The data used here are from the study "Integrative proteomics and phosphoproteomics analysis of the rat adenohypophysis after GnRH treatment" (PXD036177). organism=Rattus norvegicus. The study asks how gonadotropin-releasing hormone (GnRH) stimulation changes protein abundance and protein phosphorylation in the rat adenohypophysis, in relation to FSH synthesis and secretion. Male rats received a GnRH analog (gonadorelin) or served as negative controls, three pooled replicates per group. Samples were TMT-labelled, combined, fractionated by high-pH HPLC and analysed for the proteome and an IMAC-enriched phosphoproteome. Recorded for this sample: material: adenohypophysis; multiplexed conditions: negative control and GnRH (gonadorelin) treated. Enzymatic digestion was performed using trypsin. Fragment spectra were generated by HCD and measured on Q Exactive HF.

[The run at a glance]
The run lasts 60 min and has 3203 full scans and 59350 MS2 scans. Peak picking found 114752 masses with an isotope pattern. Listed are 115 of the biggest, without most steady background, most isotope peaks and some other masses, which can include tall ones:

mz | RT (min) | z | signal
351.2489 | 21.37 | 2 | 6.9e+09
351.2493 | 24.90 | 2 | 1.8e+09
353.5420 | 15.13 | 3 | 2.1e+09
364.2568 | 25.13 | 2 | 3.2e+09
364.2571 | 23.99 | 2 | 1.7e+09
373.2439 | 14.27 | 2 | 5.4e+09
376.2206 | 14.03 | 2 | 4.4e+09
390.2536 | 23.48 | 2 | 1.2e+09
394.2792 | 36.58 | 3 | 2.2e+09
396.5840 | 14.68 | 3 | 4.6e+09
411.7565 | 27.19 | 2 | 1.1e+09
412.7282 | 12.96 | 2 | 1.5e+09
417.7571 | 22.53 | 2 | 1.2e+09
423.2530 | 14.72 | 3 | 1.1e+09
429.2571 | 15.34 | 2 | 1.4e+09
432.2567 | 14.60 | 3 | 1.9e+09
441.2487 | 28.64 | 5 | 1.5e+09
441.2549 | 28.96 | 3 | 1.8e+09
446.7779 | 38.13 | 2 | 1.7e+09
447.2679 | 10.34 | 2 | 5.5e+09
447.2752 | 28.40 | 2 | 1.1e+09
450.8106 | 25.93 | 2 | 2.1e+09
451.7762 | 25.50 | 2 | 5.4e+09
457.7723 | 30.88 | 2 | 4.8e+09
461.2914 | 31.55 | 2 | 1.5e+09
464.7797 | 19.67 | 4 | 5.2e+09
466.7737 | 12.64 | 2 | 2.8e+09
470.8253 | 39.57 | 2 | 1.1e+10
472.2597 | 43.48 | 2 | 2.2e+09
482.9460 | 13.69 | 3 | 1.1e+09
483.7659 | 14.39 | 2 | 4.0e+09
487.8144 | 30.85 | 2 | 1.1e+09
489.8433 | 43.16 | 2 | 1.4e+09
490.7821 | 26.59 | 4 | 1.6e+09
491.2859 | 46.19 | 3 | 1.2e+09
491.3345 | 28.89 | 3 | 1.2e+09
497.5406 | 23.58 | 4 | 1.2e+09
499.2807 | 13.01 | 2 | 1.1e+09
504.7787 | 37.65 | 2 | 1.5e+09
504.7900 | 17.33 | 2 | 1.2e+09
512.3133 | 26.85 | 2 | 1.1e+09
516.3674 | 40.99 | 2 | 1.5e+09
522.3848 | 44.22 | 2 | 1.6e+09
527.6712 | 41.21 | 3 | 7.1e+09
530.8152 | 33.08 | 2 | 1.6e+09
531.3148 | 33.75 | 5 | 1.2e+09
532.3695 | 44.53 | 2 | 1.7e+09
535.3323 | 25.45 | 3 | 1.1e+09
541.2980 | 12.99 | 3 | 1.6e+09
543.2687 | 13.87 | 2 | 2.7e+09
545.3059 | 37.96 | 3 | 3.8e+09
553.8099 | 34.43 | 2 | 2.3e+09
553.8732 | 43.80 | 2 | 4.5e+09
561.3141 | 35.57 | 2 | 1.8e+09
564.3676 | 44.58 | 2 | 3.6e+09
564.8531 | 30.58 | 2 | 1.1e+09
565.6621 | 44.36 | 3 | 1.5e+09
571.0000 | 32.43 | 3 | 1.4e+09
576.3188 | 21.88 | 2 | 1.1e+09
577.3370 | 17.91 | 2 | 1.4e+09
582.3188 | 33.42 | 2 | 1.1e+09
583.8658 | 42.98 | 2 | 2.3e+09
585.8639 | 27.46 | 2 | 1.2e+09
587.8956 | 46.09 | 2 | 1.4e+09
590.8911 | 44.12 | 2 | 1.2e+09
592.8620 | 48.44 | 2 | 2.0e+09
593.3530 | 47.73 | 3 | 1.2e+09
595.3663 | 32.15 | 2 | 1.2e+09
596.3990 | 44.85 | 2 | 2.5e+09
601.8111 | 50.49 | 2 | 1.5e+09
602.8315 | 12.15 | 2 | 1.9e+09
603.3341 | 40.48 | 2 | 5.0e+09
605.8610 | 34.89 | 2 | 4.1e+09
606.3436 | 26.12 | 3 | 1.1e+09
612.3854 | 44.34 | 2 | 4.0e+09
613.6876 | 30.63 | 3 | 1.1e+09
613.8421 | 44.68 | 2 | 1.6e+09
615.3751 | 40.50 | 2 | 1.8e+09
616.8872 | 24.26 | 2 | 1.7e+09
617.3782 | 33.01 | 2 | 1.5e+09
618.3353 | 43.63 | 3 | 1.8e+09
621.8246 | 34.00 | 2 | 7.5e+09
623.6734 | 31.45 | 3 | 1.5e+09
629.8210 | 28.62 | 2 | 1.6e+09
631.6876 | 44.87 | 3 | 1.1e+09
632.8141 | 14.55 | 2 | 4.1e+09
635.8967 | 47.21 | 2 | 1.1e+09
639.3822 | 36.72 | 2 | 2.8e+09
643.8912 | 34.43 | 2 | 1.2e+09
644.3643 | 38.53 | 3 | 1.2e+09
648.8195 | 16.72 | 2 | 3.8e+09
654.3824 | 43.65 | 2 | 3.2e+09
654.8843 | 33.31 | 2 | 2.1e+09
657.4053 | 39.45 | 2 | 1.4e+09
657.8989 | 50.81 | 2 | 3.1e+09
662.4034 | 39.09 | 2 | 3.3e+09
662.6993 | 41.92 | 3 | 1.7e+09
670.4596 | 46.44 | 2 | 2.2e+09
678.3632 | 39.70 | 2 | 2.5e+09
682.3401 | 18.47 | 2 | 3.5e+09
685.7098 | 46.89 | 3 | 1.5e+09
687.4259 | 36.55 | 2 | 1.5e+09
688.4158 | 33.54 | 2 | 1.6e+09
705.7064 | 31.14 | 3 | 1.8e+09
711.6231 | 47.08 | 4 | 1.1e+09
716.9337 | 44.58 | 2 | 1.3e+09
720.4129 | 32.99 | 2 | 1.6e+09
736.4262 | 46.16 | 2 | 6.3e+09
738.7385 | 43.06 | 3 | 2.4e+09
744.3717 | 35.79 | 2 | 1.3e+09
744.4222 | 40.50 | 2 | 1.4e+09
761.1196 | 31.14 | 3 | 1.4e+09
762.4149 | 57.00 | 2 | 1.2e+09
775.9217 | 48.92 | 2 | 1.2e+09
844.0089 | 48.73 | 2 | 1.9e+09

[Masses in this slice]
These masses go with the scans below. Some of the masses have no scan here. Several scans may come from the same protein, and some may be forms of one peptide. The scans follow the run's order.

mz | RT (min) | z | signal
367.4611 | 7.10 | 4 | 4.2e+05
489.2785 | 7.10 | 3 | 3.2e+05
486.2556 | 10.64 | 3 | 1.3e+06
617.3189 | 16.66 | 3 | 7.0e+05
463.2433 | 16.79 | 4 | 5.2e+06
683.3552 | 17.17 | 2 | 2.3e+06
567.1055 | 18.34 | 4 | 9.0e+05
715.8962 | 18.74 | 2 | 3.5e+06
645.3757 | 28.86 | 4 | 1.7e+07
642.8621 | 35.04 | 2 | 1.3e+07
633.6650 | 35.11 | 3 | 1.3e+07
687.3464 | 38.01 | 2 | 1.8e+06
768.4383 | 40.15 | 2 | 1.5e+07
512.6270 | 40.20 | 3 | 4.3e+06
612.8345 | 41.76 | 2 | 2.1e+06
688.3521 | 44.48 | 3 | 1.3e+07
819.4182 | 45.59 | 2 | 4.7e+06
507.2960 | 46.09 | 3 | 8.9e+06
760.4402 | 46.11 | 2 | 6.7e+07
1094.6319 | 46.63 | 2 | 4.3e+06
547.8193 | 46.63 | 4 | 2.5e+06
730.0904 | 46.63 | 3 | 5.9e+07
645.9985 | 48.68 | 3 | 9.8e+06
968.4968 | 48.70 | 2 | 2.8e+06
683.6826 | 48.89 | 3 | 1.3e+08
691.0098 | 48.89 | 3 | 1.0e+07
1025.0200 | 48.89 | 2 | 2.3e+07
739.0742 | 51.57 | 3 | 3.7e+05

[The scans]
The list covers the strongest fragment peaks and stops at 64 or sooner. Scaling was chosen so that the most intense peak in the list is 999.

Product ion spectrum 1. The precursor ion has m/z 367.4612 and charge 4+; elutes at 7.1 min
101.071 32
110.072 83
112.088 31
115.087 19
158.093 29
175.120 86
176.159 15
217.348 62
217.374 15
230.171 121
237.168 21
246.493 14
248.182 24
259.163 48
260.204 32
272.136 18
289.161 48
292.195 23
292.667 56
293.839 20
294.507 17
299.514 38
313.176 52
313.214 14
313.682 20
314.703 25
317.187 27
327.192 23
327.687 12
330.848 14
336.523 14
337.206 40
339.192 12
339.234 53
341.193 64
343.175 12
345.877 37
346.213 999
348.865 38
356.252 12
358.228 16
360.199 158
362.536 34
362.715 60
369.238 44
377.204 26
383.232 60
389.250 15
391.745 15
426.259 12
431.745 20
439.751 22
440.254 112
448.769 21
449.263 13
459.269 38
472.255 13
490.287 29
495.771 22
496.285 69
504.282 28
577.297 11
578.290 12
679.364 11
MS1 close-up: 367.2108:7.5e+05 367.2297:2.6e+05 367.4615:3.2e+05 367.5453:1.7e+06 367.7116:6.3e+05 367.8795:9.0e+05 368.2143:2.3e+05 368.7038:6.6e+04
First choice: (tmt)-RIEHNQVANR via the M+1 peak
Chance of being right: 99%
Source protein: a variant or close relative of Lamina-associated polypeptide 2, isoform beta (Tmpo, Q62733)
Interpreted peaks:
- imm Q, 101.07
- imm H, 110.07
- imm R-NH3, 112.09
- y1-NH3, 158.09
- y1, 175.12
- cleaved tag, 230.17
- y2-NH3, 272.14
- y2, 289.16
- b5+++, 293.84
- b3++, 314.70
- b6+++, 336.52
- y3-NH3, 343.18
- y3, 360.20
- b4++, 383.23
- b5-NH3++, 431.75
- b5++, 440.25
- y4, 459.27
- b6-NH3++, 495.77
- b6++, 504.28

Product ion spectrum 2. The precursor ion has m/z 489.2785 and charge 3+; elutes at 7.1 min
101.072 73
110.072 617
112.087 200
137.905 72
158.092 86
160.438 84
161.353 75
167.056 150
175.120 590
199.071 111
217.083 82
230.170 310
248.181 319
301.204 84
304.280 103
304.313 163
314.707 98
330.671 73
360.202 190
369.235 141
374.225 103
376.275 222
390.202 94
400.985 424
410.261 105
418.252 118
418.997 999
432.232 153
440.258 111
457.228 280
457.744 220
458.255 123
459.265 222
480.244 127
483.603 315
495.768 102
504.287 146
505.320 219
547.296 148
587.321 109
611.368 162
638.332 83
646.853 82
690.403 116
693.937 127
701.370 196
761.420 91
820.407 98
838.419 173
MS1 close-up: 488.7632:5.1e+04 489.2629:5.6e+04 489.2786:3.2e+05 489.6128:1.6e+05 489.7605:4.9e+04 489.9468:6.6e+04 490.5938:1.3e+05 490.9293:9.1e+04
First choice: (tmt)-RIEHNQVANR
Chance of being right: 99%
Source protein: a variant or close relative of Lamina-associated polypeptide 2, isoform beta (Tmpo, Q62733)
Interpreted peaks:
- imm Q, 101.07
- imm H, 110.07
- imm R-NH3, 112.09
- y1-NH3, 158.09
- y1, 175.12
- cleaved tag, 230.17
- b3++, 314.71
- y3, 360.20
- b4-H2O++, 374.23
- b5++, 440.26
- y4, 459.27
- p-NH3+++, 483.60
- b6-NH3++, 495.77
- b6++, 504.29
- y5, 587.32
- b3-NH3, 611.37
- y6, 701.37
- y7, 838.42

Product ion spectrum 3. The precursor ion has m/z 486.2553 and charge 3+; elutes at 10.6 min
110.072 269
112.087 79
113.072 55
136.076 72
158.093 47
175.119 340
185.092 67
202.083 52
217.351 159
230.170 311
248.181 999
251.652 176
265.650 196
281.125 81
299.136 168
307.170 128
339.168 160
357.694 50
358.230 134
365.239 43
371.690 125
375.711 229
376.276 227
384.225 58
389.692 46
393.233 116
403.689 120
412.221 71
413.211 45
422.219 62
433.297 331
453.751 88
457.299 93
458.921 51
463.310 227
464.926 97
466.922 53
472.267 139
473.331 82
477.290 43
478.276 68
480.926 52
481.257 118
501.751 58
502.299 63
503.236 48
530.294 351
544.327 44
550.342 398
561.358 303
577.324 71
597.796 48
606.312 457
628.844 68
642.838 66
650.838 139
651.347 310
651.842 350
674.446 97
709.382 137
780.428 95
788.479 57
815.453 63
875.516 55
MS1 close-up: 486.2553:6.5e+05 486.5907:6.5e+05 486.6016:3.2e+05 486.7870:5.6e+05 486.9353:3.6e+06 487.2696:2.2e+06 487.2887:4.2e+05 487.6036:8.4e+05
First choice: (tmt)-YHM(ox)ETSSK(tmt)
Chance of being right: 99%
Source protein: Oxysterol-binding protein (Osbpl10, F1LWM8)
Interpreted peaks:
- imm H, 110.07
- imm Y, 136.08
- cleaved tag, 230.17
- b2++, 265.65
- b3++, 339.17
- a1, 365.24
- y1, 376.28
- b1, 393.23
- b4++, 403.69
- y2, 463.31
- p-CH4SO+++, 464.93
- a2, 502.30
- b2, 530.29
- y3, 550.34
- y5, 780.43

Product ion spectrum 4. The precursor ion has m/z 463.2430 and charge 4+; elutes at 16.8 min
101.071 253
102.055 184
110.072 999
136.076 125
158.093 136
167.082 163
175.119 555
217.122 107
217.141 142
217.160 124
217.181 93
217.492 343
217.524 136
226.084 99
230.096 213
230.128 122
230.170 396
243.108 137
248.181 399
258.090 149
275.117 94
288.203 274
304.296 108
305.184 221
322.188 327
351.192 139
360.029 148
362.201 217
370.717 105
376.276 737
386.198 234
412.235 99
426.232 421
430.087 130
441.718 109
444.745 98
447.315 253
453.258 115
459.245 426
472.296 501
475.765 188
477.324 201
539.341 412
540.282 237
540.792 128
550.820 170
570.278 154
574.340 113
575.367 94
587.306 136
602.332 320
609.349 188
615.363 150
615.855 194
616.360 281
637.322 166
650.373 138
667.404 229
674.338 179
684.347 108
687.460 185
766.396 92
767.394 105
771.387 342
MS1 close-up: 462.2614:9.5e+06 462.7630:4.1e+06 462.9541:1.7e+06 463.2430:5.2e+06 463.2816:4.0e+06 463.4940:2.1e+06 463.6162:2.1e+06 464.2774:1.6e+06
First choice: (tmt)-IEHNQVEPSQHFR
Chance of being right: 99%
Source protein: a variant or close relative of Lamina-associated polypeptide 2, isoform beta (Tmpo, Q62733)
Interpreted peaks:
- imm Q, 101.07
- imm E, 102.06
- imm H, 110.07
- y1-NH3, 158.09
- y1, 175.12
- y3++, 230.13
- cleaved tag, 230.17
- int(NQ), 243.11
- b3++, 305.18
- y2, 322.19
- b4++, 362.20
- y6++, 386.20
- b5++, 426.23
- y7-H2O++, 441.72
- y3, 459.25
- b2, 472.30
- b6++, 475.77
- b7++, 540.28
- y4-NH3, 570.28
- y4, 587.31
- b3, 609.35
- y5, 674.34
- y6, 771.39

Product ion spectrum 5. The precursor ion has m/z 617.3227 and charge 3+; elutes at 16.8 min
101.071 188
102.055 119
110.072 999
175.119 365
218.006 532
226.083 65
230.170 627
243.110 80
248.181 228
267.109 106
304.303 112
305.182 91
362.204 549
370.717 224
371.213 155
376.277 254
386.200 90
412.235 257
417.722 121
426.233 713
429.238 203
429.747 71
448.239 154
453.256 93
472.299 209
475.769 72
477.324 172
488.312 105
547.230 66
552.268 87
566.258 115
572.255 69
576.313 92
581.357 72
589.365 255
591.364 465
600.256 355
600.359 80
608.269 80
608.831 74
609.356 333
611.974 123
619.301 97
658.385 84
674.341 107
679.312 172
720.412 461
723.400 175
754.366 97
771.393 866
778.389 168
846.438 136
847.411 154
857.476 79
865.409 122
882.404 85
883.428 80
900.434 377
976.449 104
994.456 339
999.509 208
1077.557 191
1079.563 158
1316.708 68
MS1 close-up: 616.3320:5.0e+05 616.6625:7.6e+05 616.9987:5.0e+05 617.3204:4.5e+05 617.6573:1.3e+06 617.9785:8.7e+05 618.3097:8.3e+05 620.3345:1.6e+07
The same neutral mass as scan 4, in a different charge state and at about the same time. Recurring here: scan 4's b3++, b4++, b5++, b6++, y1, y5, y6 and y6++.
First choice: (tmt)-IEHNQVEPSQHFR
Chance of being right: 99%
Source protein: a variant or close relative of Lamina-associated polypeptide 2, isoform beta (Tmpo, Q62733)
Interpreted peaks:
- imm Q, 101.07
- imm E, 102.06
- imm H, 110.07
- y1, 175.12
- cleaved tag, 230.17
- int(NQ), 243.11
- int(EH), 267.11
- b3++, 305.18
- b4++, 362.20
- y6++, 386.20
- b5-NH3++, 417.72
- b5++, 426.23
- b2, 472.30
- b6++, 475.77
- a3, 581.36
- b3, 609.36
- y5, 674.34
- b4, 723.40
- y12++, 754.37
- y6, 771.39
- y7, 900.43
- y8, 999.51
- b7, 1079.56

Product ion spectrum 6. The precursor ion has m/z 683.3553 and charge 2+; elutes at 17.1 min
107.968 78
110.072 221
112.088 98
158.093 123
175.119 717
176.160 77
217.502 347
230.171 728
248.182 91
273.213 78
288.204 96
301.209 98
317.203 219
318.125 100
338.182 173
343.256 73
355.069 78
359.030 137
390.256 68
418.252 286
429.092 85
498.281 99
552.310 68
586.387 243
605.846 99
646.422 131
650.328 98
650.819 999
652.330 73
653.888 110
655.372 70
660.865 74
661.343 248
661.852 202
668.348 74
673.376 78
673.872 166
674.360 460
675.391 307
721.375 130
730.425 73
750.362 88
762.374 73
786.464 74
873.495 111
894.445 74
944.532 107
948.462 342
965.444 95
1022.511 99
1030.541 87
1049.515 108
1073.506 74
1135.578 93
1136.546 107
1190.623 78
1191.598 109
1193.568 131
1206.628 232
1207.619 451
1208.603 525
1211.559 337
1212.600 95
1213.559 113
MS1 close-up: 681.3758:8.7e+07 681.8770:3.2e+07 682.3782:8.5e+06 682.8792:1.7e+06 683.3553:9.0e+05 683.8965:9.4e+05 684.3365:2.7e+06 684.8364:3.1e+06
First choice: (tmt)-STPTGISASC(cam)R
Chance of being right: 99%
Source protein: Lamina-associated polypeptide 2, isoform beta (Tmpo, Q62733)
Interpreted peaks:
- imm R-NH3, 112.09
- y1-NH3, 158.09
- y1, 175.12
- cleaved tag, 230.17
- b1, 317.20
- y2-NH3, 318.13
- a2, 390.26
- b2, 418.25
- b5-H2O, 655.37
- b5, 673.38
- p-H2O++, 674.36
- y7, 750.36
- b6, 786.46
- b7, 873.50
- b8, 944.53
- y9, 948.46
- y10, 1049.52
- b10, 1191.60

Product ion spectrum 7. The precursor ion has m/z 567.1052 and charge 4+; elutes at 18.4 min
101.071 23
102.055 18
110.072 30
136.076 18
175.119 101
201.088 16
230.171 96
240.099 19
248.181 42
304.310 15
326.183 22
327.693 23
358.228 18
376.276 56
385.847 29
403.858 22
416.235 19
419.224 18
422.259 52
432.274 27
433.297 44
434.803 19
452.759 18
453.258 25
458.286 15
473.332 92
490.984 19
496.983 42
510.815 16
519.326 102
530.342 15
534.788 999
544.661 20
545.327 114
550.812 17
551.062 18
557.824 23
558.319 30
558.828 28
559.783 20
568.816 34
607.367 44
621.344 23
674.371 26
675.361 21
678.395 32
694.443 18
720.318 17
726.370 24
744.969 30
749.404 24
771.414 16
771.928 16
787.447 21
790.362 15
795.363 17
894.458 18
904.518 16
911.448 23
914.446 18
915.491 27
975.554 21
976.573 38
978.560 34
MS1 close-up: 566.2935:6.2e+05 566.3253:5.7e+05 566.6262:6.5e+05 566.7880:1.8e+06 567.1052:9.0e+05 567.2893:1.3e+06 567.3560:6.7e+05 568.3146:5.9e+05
First choice: (tmt)-K(tmt)K(tmt)PSSATTVASSGK(tmt)
Chance of being right: 80%
Source protein: REX1, RNA exonuclease 1 homolog (S. cerevisiae), isoform CRA_a (Rexo1, A6K8J6), if the peptide is right
Interpreted peaks:
- cleaved tag, 230.17
- y1, 376.28
- y2, 433.30
- b8+++, 496.98
- y4, 607.37
- y5, 678.40
- b7++, 694.44
- b8++, 744.97

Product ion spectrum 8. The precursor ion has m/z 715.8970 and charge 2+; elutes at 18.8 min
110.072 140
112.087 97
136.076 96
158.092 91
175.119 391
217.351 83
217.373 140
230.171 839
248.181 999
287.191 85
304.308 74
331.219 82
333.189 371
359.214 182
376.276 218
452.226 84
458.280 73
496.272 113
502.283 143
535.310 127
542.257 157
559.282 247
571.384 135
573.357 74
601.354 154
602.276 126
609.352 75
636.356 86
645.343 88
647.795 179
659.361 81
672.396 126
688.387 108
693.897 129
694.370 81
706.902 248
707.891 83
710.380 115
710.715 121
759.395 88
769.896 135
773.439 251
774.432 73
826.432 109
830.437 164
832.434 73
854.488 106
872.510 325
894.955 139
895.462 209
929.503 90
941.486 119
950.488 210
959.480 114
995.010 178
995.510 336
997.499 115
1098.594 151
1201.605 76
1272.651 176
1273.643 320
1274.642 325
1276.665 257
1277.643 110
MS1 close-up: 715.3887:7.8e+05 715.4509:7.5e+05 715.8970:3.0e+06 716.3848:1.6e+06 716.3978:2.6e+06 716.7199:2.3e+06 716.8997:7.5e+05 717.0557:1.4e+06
First choice: (tmt)-GSQVATVPETGR
Chance of being right: 99%
Source protein: Murinoglobulin-1 (Mug1, Q03626)
Interpreted peaks:
- imm R-NH3, 112.09
- y1-NH3, 158.09
- y1, 175.12
- cleaved tag, 230.17
- b1, 287.19
- y3, 333.19
- b3, 502.28
- y5-NH3, 542.26
- y5, 559.28
- a4, 573.36
- b4, 601.35
- b5, 672.40
- p-H2O++, 706.90
- y7, 759.40
- b6, 773.44
- y8, 830.44
- b7-H2O, 854.49
- b7, 872.51
- y9, 929.50
- b9, 1098.59

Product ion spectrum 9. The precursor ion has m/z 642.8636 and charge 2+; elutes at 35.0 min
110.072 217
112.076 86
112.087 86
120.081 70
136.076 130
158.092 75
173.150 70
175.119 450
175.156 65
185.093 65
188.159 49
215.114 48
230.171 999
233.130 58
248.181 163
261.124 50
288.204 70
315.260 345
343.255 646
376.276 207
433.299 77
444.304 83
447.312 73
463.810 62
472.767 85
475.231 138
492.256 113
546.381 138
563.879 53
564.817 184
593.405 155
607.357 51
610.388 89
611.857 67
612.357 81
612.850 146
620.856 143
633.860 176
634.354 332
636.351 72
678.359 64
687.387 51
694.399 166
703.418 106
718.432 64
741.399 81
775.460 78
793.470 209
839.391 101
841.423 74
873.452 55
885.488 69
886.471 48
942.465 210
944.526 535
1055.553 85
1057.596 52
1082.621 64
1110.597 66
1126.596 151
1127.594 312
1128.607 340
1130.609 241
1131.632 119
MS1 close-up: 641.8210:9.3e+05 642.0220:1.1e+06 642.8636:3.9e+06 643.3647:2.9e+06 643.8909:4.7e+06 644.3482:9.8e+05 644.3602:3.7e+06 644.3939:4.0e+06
First choice: (tmt)-LTYSVPYGR
Chance of being right: 99%
Source protein: Murinoglobulin-1 (Mug1, Q03626) (or a close relative)
Interpreted peaks:
- imm R-NH3, 112.09
- imm Y, 136.08
- y1-NH3, 158.09
- y1, 175.12
- y2-NH3, 215.11
- cleaved tag, 230.17
- a1, 315.26
- b1, 343.26
- b2, 444.30
- y4-NH3, 475.23
- y4, 492.26
- b3, 607.36
- p-H2O++, 633.86
- p-NH3++, 634.35
- y6, 678.36
- b4, 694.40
- b5-H2O, 775.46
- b5, 793.47
- y7, 841.42
- y8, 942.47
- b8, 1110.60

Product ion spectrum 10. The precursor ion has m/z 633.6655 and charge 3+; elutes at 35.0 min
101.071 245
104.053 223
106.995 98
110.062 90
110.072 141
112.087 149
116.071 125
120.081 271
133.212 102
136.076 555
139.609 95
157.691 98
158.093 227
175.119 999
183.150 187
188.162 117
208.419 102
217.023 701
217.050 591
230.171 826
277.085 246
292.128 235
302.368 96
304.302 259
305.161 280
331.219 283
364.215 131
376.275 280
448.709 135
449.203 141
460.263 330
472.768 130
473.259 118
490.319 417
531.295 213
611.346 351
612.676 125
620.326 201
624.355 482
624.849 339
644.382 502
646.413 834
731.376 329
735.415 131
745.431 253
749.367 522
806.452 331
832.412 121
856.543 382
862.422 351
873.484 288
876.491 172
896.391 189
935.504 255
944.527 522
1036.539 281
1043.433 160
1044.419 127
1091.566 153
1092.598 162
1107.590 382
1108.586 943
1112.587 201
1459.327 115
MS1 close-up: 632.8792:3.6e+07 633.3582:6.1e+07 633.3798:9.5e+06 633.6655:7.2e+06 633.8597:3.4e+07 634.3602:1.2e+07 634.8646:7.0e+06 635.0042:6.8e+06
First choice: (tmt)-GGEFEM(ox)M(ox)PLGVNK(tmt)
Chance of being right: 99%
Source protein: Murinoglobulin-1 (Mug1, Q03626)
Interpreted peaks:
- imm M, 104.05
- imm F, 120.08
- cleaved tag, 230.17
- y1, 376.28
- b3, 473.26
- y2, 490.32
- b4, 620.33
- y4, 646.41
- b5, 749.37
- y6, 856.54
- b6, 896.39
- b7, 1043.43
Looks chimeric with: (tmt)-TEALTQAFR (2+), giving y1 175.12, b2 460.26, b3 531.30, b4 644.38, y6 735.42, b5 745.43, y7 806.45, b6 873.48, b7 944.53

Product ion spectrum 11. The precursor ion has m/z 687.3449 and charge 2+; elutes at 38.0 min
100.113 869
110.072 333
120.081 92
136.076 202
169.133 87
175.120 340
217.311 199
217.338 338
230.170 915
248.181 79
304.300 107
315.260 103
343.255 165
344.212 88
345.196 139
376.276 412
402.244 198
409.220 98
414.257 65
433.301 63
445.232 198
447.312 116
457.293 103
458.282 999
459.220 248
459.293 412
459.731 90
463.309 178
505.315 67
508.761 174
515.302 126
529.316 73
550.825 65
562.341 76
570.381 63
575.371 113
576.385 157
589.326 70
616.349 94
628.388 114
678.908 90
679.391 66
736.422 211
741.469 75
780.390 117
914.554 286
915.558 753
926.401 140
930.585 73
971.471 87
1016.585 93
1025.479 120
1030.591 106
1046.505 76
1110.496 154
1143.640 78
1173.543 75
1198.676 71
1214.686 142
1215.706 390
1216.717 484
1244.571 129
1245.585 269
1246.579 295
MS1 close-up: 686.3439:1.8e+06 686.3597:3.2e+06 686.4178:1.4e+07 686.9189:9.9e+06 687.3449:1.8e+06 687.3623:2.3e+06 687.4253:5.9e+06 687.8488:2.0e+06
First choice: no confident match

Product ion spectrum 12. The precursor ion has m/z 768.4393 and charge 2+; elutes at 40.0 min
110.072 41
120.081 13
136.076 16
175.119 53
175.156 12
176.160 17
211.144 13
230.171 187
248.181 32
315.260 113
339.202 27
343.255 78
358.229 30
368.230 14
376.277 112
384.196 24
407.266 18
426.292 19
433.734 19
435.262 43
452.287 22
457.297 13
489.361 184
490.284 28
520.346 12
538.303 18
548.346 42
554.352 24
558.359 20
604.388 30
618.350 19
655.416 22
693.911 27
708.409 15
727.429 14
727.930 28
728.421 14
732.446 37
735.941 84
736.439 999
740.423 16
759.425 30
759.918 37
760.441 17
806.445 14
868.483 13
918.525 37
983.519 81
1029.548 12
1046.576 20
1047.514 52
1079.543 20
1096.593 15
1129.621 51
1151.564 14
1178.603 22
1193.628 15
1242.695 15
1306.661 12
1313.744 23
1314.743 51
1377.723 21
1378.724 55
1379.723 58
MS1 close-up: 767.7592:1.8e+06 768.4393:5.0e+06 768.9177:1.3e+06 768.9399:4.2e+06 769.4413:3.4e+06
First choice: (tmt)-IM(ox)QWQDIK(tmt)
Chance of being right: 99%
Source protein: Murinoglobulin-1 (Mug1, Q03626)
Interpreted peaks:
- cleaved tag, 230.17
- a1, 315.26
- b1, 343.26
- y1, 376.28
- b2-CH4SO, 426.29
- y2, 489.36
- b3-CH4SO, 554.35
- y3, 604.39
- b3, 618.35
- y4, 732.45
- p-CH4SO++, 736.44
- p-NH3++, 759.92
- b5-CH4SO, 868.48
- y5, 918.53
- b6-CH4SO, 983.52
- y6, 1046.58
- b6, 1047.51
- y7-CH4SO, 1129.62
- y7, 1193.63

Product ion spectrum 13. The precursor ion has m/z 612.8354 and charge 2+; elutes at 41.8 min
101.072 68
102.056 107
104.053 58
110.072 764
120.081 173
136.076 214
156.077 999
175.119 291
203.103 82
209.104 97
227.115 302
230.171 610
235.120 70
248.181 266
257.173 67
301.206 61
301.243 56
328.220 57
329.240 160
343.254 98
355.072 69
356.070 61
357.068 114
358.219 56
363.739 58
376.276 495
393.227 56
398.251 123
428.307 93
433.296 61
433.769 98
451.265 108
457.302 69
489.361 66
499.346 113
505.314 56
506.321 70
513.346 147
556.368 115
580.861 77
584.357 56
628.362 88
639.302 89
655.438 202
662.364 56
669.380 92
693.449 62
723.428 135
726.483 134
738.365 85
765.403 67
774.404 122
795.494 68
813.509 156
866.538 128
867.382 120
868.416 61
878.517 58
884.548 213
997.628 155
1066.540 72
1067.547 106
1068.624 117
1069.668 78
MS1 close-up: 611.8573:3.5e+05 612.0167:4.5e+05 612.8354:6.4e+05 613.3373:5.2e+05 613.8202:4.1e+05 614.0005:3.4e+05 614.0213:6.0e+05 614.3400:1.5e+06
First choice: (tmt)-NLMADYLR
Chance of being right: 90%
Source protein: REX1, RNA exonuclease 1 homolog (S. cerevisiae), isoform CRA_a (Rexo1, A6K8J6)
Interpreted peaks:
- imm M, 104.05
- imm Y, 136.08
- y1, 175.12
- cleaved tag, 230.17
- y3, 451.27
- b2, 457.30
- b5, 774.40

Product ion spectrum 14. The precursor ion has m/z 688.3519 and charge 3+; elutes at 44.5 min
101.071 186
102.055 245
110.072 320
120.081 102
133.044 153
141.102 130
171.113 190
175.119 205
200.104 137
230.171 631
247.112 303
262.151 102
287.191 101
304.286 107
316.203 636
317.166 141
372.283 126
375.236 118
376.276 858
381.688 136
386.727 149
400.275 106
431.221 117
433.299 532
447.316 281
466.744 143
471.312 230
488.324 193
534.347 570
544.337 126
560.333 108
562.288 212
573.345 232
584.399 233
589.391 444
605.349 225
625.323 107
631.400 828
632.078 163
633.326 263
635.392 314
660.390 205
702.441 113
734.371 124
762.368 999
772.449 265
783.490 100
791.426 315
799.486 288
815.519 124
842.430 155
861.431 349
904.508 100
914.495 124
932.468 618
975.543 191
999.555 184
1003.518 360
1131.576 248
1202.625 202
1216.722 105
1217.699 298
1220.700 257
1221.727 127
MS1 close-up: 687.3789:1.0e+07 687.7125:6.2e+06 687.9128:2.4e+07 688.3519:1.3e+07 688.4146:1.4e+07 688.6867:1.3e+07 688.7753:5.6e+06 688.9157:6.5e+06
First choice: (tmt)-TAC(cam)AEVAQAC(cam)HFLLSR
Chance of being right: 99%
Source protein: Terpene cyclase/mutase family member (Lss, A6JKC8)
Interpreted peaks:
- imm Q, 101.07
- imm E, 102.06
- imm H, 110.07
- imm F, 120.08
- imm C(cam), 133.04
- y1, 175.12
- cleaved tag, 230.17
- y2, 262.15
- y3, 375.24
- y6++, 386.73
- y7++, 466.74
- y4, 488.32
- b3, 562.29
- b4, 633.33
- y5, 635.39
- a5, 734.37
- b5, 762.37
- y6, 772.45
- b6, 861.43
- b7, 932.47
- y8, 1003.52
- b9, 1131.58
- y10, 1202.63
Looks chimeric with: (tmt)-GIALWGGDK(tmt) (2+), giving y1 376.28, b2 400.28, b3 471.31, b4 584.40, y4 605.35, y5 791.43, y6 904.51, y7 975.54, b8 999.56

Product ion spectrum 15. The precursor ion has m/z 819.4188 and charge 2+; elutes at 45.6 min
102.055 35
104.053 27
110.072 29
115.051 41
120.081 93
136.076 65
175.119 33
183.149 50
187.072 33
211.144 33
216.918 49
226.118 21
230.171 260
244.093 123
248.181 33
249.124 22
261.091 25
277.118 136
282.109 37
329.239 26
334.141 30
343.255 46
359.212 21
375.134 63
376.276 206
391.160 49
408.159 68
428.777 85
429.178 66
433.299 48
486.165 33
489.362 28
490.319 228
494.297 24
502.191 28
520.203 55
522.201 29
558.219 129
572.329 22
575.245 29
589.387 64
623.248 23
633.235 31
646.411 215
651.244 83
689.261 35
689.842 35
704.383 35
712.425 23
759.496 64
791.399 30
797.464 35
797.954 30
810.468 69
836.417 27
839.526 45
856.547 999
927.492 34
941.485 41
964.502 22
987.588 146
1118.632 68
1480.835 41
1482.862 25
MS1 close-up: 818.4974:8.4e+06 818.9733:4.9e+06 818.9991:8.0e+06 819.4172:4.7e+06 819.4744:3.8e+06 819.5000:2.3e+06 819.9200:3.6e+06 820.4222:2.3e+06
Compared with scan 10, this peptide measures about 261.15 Da lighter. Shared peaks include scan 10's y1, y2, y4 and y6.
First choice: GGEFEMMPLGVNK(tmt)
Chance of being right: 99%
Source protein: Murinoglobulin-1 (Mug1, Q03626)
Interpreted peaks:
- imm E, 102.06
- imm M, 104.05
- b2, 115.05
- imm F, 120.08
- int(PL-CO), 183.15
- int(GE), 187.07
- int(PL), 211.14
- cleaved tag, 230.17
- b3, 244.09
- int(EF-CO), 249.12
- int(EM), 261.09
- int(EF), 277.12
- int(GEF), 334.14
- y1, 376.28
- b4, 391.16
- int(FEM), 408.16
- y6++, 428.78
- y2, 490.32
- y7++, 494.30
- b5-H2O, 502.19
- b5, 520.20
- y3, 589.39
- a6, 623.25
- b6-H2O, 633.24
- y4, 646.41
- b6, 651.24
- y5, 759.50
- y6-NH3, 839.53
- y6, 856.55
- y7, 987.59
- y8, 1118.63

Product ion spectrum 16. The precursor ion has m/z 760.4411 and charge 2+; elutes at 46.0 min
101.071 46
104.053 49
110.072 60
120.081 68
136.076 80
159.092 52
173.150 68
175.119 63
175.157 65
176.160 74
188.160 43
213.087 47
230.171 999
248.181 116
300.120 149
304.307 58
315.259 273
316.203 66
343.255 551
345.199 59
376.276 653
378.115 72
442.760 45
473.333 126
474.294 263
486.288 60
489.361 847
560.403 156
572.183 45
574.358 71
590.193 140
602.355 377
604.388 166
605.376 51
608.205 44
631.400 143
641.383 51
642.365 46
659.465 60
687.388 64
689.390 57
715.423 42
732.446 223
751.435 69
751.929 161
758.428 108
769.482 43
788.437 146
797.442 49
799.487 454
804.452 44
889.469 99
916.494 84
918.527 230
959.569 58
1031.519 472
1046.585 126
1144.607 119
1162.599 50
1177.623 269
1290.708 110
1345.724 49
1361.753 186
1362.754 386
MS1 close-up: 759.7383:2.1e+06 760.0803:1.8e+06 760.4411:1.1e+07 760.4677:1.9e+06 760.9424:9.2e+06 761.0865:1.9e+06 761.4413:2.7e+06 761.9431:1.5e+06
Against scan 12, this peptide measures about 16.00 Da lighter. Shared peaks include that scan's b1, y1, y2, y3, y4, y5 and y6. Shifted by that mass: scan 12's b3 to 602.36, b6 to 1031.52, y7 to 1177.62.
First choice: (tmt)-IMQWQDIK(tmt)
Chance of being right: 99%
Source protein: Murinoglobulin-1 (Mug1, Q03626)
Interpreted peaks:
- imm Q, 101.07
- imm M, 104.05
- imm W, 159.09
- cleaved tag, 230.17
- a1, 315.26
- b1, 343.26
- y1, 376.28
- b2, 474.29
- y2, 489.36
- a3, 574.36
- b3, 602.36
- y3, 604.39
- y4-NH3, 715.42
- y4, 732.45
- p-H2O++, 751.44
- p-NH3++, 751.93
- b4, 788.44
- b5, 916.49
- y5, 918.53
- b6, 1031.52
- y6, 1046.59
- b7, 1144.61
- y7, 1177.62

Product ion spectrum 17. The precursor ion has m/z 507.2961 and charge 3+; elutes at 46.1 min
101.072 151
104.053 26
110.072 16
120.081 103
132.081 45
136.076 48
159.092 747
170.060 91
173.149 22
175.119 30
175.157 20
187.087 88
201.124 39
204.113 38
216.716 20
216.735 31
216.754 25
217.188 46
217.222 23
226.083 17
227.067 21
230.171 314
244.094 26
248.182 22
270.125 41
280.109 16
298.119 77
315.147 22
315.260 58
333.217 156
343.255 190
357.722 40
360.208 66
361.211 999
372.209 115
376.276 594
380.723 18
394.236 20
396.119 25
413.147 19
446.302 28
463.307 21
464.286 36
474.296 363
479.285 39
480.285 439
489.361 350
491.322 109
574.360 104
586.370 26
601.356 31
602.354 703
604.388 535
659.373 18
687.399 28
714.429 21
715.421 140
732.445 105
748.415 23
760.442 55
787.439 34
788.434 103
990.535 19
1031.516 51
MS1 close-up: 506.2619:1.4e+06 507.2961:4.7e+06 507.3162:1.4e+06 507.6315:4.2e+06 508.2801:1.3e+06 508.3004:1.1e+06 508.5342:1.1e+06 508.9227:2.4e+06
The same neutral mass as scan 16, at another charge and at about the same time. Recurring here: scan 16's b2, b3, b4, b6, y1, y2, y3 and y4.
First choice: (tmt)-IMQWQDIK(tmt)
Chance of being right: 99%
Source protein: Murinoglobulin-1 (Mug1, Q03626)
Interpreted peaks:
- imm Q, 101.07
- imm M, 104.05
- imm W, 159.09
- cleaved tag, 230.17
- int(QD), 244.09
- int(QW), 315.15
- a1, 315.26
- b1, 343.26
- y4-H2O++, 357.72
- y1, 376.28
- a2, 446.30
- b2, 474.30
- y2, 489.36
- a3, 574.36
- b3, 602.35
- y3, 604.39
- y4-H2O, 714.43
- y4-NH3, 715.42
- y4, 732.45
- p++, 760.44
- b4, 788.43
- b6, 1031.52

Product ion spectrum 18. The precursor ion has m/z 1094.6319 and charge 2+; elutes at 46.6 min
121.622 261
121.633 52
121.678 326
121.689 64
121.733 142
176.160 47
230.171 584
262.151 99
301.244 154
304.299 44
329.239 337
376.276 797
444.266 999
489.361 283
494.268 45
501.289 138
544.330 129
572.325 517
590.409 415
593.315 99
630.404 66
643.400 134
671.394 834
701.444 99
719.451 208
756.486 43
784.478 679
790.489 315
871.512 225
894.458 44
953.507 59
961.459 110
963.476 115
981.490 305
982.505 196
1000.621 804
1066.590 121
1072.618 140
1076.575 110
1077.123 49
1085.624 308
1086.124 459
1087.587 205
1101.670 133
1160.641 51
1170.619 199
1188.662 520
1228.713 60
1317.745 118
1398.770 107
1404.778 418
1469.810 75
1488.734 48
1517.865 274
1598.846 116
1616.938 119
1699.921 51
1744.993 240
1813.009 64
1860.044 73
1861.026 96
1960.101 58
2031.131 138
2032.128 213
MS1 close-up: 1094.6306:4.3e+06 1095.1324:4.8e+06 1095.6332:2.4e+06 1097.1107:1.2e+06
First choice: (tmt)-VDGAVISESTPIAETIK(tmt)
Chance of being right: 99%
Source protein: Lamina-associated polypeptide 2, isoform beta (Tmpo, Q62733)
Interpreted peaks:
- cleaved tag, 230.17
- a1, 301.24
- b1, 329.24
- y1, 376.28
- b2, 444.27
- y2, 489.36
- b3, 501.29
- a4, 544.33
- b4, 572.33
- y3, 590.41
- a5, 643.40
- b5, 671.39
- y4-H2O, 701.44
- y4, 719.45
- a6, 756.49
- b6, 784.48
- y5, 790.49
- b7, 871.51
- y7, 1000.62
- p-H2O++, 1085.62
- p-NH3++, 1086.12
- b9, 1087.59
- y8, 1101.67
- b10-H2O, 1170.62
- y10, 1317.75
- b12, 1398.77
- y11, 1404.78
- b13, 1469.81
- y12, 1517.87
- b14, 1598.85
- y13, 1616.94
- y15, 1744.99

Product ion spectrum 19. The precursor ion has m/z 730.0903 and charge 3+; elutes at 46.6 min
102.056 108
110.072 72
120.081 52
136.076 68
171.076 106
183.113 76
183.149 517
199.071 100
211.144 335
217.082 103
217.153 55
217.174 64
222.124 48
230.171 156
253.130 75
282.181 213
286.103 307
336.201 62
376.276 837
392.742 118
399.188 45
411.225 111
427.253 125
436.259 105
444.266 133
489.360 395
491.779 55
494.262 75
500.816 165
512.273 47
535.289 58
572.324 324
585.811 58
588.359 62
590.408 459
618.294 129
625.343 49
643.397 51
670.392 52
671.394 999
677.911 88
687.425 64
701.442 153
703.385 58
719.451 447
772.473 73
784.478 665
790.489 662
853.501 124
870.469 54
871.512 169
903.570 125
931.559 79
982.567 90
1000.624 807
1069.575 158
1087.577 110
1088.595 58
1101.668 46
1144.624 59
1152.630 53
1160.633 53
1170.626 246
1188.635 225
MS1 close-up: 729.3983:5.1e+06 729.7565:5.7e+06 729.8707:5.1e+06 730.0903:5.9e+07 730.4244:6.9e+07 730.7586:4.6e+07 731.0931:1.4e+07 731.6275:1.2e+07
Same neutral mass as scan 18, in a different charge state and at about the same time. Recurring here: that scan's b9, y1, y2, y3, y4, y5, y7 and y8.
First choice: (tmt)-VDGAVISESTPIAETIK(tmt)
Chance of being right: 99%
Source protein: Lamina-associated polypeptide 2, isoform beta (Tmpo, Q62733)
Interpreted peaks:
- imm E, 102.06
- int(PI-CO), 183.15
- int(SE-H2O), 199.07
- int(PI), 211.14
- int(SE), 217.08
- cleaved tag, 230.17
- int(PIA), 282.18
- y1, 376.28
- int(PIAE), 411.23
- b2, 444.27
- y2, 489.36
- y7++, 500.82
- int(PIAET), 512.27
- b4, 572.32
- y3, 590.41
- a5, 643.40
- b5, 671.39
- y4-H2O, 701.44
- y4, 719.45
- y5-H2O, 772.47
- b6, 784.48
- y5, 790.49
- b7-H2O, 853.50
- b7, 871.51
- y6, 903.57
- y7, 1000.62
- b9-H2O, 1069.58
- b9, 1087.58
- y8, 1101.67
- a10, 1160.63
- b10-H2O, 1170.63
- b10, 1188.64

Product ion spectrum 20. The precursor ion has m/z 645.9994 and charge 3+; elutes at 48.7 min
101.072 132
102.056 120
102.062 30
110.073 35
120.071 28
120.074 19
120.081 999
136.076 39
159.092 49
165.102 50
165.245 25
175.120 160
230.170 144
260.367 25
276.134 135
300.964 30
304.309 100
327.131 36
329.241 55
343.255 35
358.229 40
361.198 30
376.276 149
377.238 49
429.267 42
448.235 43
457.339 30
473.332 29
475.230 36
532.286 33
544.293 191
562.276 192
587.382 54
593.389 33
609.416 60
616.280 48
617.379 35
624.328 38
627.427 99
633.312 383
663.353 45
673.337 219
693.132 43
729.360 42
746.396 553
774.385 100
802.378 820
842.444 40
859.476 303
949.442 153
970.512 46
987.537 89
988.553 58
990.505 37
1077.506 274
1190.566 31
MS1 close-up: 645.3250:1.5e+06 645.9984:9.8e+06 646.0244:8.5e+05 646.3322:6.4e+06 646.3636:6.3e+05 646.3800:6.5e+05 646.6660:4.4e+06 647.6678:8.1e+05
First choice: (tmt)-QADEEFQILANSWR
Chance of being right: 99%
Source protein: Dolichyl-diphosphooligosaccharide--protein glycosyltransferase subunit MAGT1 (rCG_38031, A6IV36)
Interpreted peaks:
- imm Q, 101.07
- imm E, 102.06
- imm F, 120.08
- imm W, 159.09
- y1, 175.12
- cleaved tag, 230.17
- int(FQ), 276.13
- b1, 358.23
- y2, 361.20
- b2, 429.27
- y3, 448.24
- b3, 544.29
- y4, 562.28
- y5-NH3, 616.28
- y5, 633.31
- b4, 673.34
- y6, 746.40
- a5, 774.39
- b5, 802.38
- y7-NH3, 842.44
- y7, 859.48
- b6, 949.44
- y8-NH3, 970.51
- y8, 987.54
- b7, 1077.51

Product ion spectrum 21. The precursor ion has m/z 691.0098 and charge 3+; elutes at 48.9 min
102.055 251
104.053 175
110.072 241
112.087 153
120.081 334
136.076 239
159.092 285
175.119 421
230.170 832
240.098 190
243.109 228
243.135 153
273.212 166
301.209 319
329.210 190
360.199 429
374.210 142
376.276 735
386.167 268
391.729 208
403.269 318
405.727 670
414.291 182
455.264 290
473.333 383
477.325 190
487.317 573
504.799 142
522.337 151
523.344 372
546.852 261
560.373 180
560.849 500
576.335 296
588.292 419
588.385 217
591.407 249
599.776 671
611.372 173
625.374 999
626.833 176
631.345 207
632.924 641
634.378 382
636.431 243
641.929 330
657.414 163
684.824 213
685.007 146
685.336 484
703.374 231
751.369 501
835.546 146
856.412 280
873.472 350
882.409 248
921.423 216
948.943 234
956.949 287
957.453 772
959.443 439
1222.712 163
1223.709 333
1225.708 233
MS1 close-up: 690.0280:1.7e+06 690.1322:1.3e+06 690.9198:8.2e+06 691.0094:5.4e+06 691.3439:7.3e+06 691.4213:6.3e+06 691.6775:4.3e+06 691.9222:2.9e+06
First choice: (tmt)-ALGC(cam)LEASWETIEQGR with a sodium ion in place of a proton (+21.982 Da) (unlocalised)
Chance of being right: 40%
Source protein: Murinoglobulin-1 (Mug1, Q03626) (or a close relative), if the peptide is right
Interpreted peaks:
- imm E, 102.06
- imm R-NH3, 112.09
- imm W, 159.09
- y1, 175.12
- cleaved tag, 230.17
- a1, 273.21
- b1, 301.21
- y3, 360.20
- b2, 414.29
- y10++, 599.78
- b4, 631.35
- p-H2O+++, 685.01
- p-NH3+++, 685.34
- y6, 703.37
- b6, 873.47

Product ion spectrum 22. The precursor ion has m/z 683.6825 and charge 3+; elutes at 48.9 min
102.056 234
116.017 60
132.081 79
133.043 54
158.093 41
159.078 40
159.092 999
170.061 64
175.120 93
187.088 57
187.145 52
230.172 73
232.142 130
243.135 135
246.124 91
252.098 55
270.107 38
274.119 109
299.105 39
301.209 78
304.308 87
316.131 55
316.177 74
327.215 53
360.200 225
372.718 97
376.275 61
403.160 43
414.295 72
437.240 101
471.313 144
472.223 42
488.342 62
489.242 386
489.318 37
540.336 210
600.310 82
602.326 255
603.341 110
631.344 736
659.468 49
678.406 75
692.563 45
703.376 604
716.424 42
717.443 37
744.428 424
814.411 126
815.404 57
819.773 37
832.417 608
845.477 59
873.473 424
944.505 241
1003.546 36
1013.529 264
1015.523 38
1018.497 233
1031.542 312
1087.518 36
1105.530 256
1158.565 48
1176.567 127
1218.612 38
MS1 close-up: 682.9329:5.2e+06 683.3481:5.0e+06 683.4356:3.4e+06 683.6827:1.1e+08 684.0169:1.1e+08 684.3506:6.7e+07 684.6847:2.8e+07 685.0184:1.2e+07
First choice: (tmt)-ALGC(cam)LEASWETIEQGR
Chance of being right: 99%
Source protein: Murinoglobulin-1 (Mug1, Q03626) (or a close relative)
Interpreted peaks:
- imm E, 102.06
- imm C(cam), 133.04
- y1-NH3, 158.09
- int(AS), 159.08
- imm W, 159.09
- y1, 175.12
- cleaved tag, 230.17
- y2, 232.14
- int(LE), 243.14
- int(SW-CO), 246.12
- int(SW), 274.12
- b1, 301.21
- int(WE), 316.13
- y3, 360.20
- int(SWE), 403.16
- b2, 414.30
- b3, 471.31
- y4, 489.24
- y5, 602.33
- b4, 631.34
- y6, 703.38
- b5, 744.43
- y7-H2O, 814.41
- y7, 832.42
- a6, 845.48
- b6, 873.47
- b7, 944.51
- a8, 1003.55
- b8-H2O, 1013.53
- y8, 1018.50
- b8, 1031.54
- y9-H2O, 1087.52
- y9, 1105.53
- y10-H2O, 1158.57
- y10, 1176.57

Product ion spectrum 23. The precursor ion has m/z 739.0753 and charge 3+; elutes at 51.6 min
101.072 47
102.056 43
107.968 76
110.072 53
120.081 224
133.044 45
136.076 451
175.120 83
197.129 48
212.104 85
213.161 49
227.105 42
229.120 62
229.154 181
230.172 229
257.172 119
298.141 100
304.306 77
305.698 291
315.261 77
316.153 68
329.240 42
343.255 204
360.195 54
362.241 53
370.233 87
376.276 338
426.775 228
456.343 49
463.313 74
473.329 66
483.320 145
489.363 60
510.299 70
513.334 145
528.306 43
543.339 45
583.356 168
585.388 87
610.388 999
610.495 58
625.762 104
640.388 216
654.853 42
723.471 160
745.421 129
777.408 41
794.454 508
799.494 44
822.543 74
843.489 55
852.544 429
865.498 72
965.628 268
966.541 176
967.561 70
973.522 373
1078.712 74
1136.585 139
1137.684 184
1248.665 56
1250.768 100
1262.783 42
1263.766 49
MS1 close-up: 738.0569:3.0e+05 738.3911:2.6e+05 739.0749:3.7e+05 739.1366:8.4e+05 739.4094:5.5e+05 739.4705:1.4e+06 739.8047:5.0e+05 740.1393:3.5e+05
First choice: (tmt)-LLEC(cam)LDYLTAPNPPTIR
Chance of being right: 99%
Source protein: E3 ubiquitin-protein ligase Midline-1 (Mid1, P82458)
Interpreted peaks:
- imm E, 102.06
- imm C(cam), 133.04
- imm Y, 136.08
- y1, 175.12
- cleaved tag, 230.17
- a1, 315.26
- b1, 343.26
- b2, 456.34
- y5, 583.36
- b3, 585.39
- b4, 745.42
- y7, 794.45
- y8, 865.50
- y9, 966.54
- b6, 973.52
- b7, 1136.59

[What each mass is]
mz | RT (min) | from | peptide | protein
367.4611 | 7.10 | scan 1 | (tmt)-RIEHNQVANR via the M+1 peak | a variant or close relative of Tmpo
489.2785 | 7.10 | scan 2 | (tmt)-RIEHNQVANR | a variant or close relative of Tmpo
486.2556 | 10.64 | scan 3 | (tmt)-YHM(ox)ETSSK(tmt) | Osbpl10
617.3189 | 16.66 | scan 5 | (tmt)-IEHNQVEPSQHFR | a variant or close relative of Tmpo
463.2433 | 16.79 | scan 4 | (tmt)-IEHNQVEPSQHFR | a variant or close relative of Tmpo
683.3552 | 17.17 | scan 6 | (tmt)-STPTGISASC(cam)R | Tmpo
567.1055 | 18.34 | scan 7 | (tmt)-K(tmt)K(tmt)PSSATTVASSGK(tmt) (uncertain) | Rexo1, if the peptide is right
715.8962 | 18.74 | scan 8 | (tmt)-GSQVATVPETGR | Mug1
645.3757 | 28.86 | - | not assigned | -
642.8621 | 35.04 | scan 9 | (tmt)-LTYSVPYGR | Mug1 (or a close relative)
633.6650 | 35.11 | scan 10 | (tmt)-GGEFEM(ox)M(ox)PLGVNK(tmt) | Mug1
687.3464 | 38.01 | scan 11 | not assigned | -
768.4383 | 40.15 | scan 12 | (tmt)-IM(ox)QWQDIK(tmt) | Mug1
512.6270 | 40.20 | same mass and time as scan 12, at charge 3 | (tmt)-IM(ox)QWQDIK(tmt) | Mug1
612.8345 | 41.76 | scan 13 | (tmt)-NLMADYLR | Rexo1
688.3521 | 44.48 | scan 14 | (tmt)-TAC(cam)AEVAQAC(cam)HFLLSR | Lss
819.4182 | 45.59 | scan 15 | GGEFEMMPLGVNK(tmt) | Mug1
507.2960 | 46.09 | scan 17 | (tmt)-IMQWQDIK(tmt) | Mug1
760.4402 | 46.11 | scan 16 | (tmt)-IMQWQDIK(tmt) | Mug1
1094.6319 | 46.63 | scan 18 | (tmt)-VDGAVISESTPIAETIK(tmt) | Tmpo
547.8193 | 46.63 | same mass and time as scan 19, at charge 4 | (tmt)-VDGAVISESTPIAETIK(tmt) | Tmpo
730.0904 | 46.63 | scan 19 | (tmt)-VDGAVISESTPIAETIK(tmt) | Tmpo
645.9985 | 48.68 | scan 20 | (tmt)-QADEEFQILANSWR | Dolichyl-diphosphooligosaccharide--protein glycosyltransferase subunit MAGT1 (A6IV36)
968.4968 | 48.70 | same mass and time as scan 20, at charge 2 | (tmt)-QADEEFQILANSWR | Dolichyl-diphosphooligosaccharide--protein glycosyltransferase subunit MAGT1 (A6IV36)
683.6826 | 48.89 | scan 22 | (tmt)-ALGC(cam)LEASWETIEQGR | Mug1 (or a close relative)
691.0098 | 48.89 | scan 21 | (tmt)-ALGC(cam)LEASWETIEQGR, carrying a sodium ion in place of a proton (+21.982 Da) at an undetermined site (only a guess) | Mug1 (or a close relative), if the peptide is right
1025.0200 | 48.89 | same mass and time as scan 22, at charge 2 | (tmt)-ALGC(cam)LEASWETIEQGR | Mug1 (or a close relative)
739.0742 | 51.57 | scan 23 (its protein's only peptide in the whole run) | (tmt)-LLEC(cam)LDYLTAPNPPTIR | Mid1 (rests on one peptide)

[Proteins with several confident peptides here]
- Scans 1, 2, 4, 5, 6, 18 and 19: 4 peptides of Lamina-associated polypeptide 2, isoform beta (Tmpo, Q62733) or of its close relatives.
- Scans 8, 9, 10, 12, 15, 16, 17 and 22: 5 peptides of Murinoglobulin-1 (Mug1, Q03626). These scans cover residues 175-182, 654-662, 710-722, 897-908 and 1137-1152 of its 1487 residues. 2 of the peptides could also come from a close relative. Scan 21 may belong here too.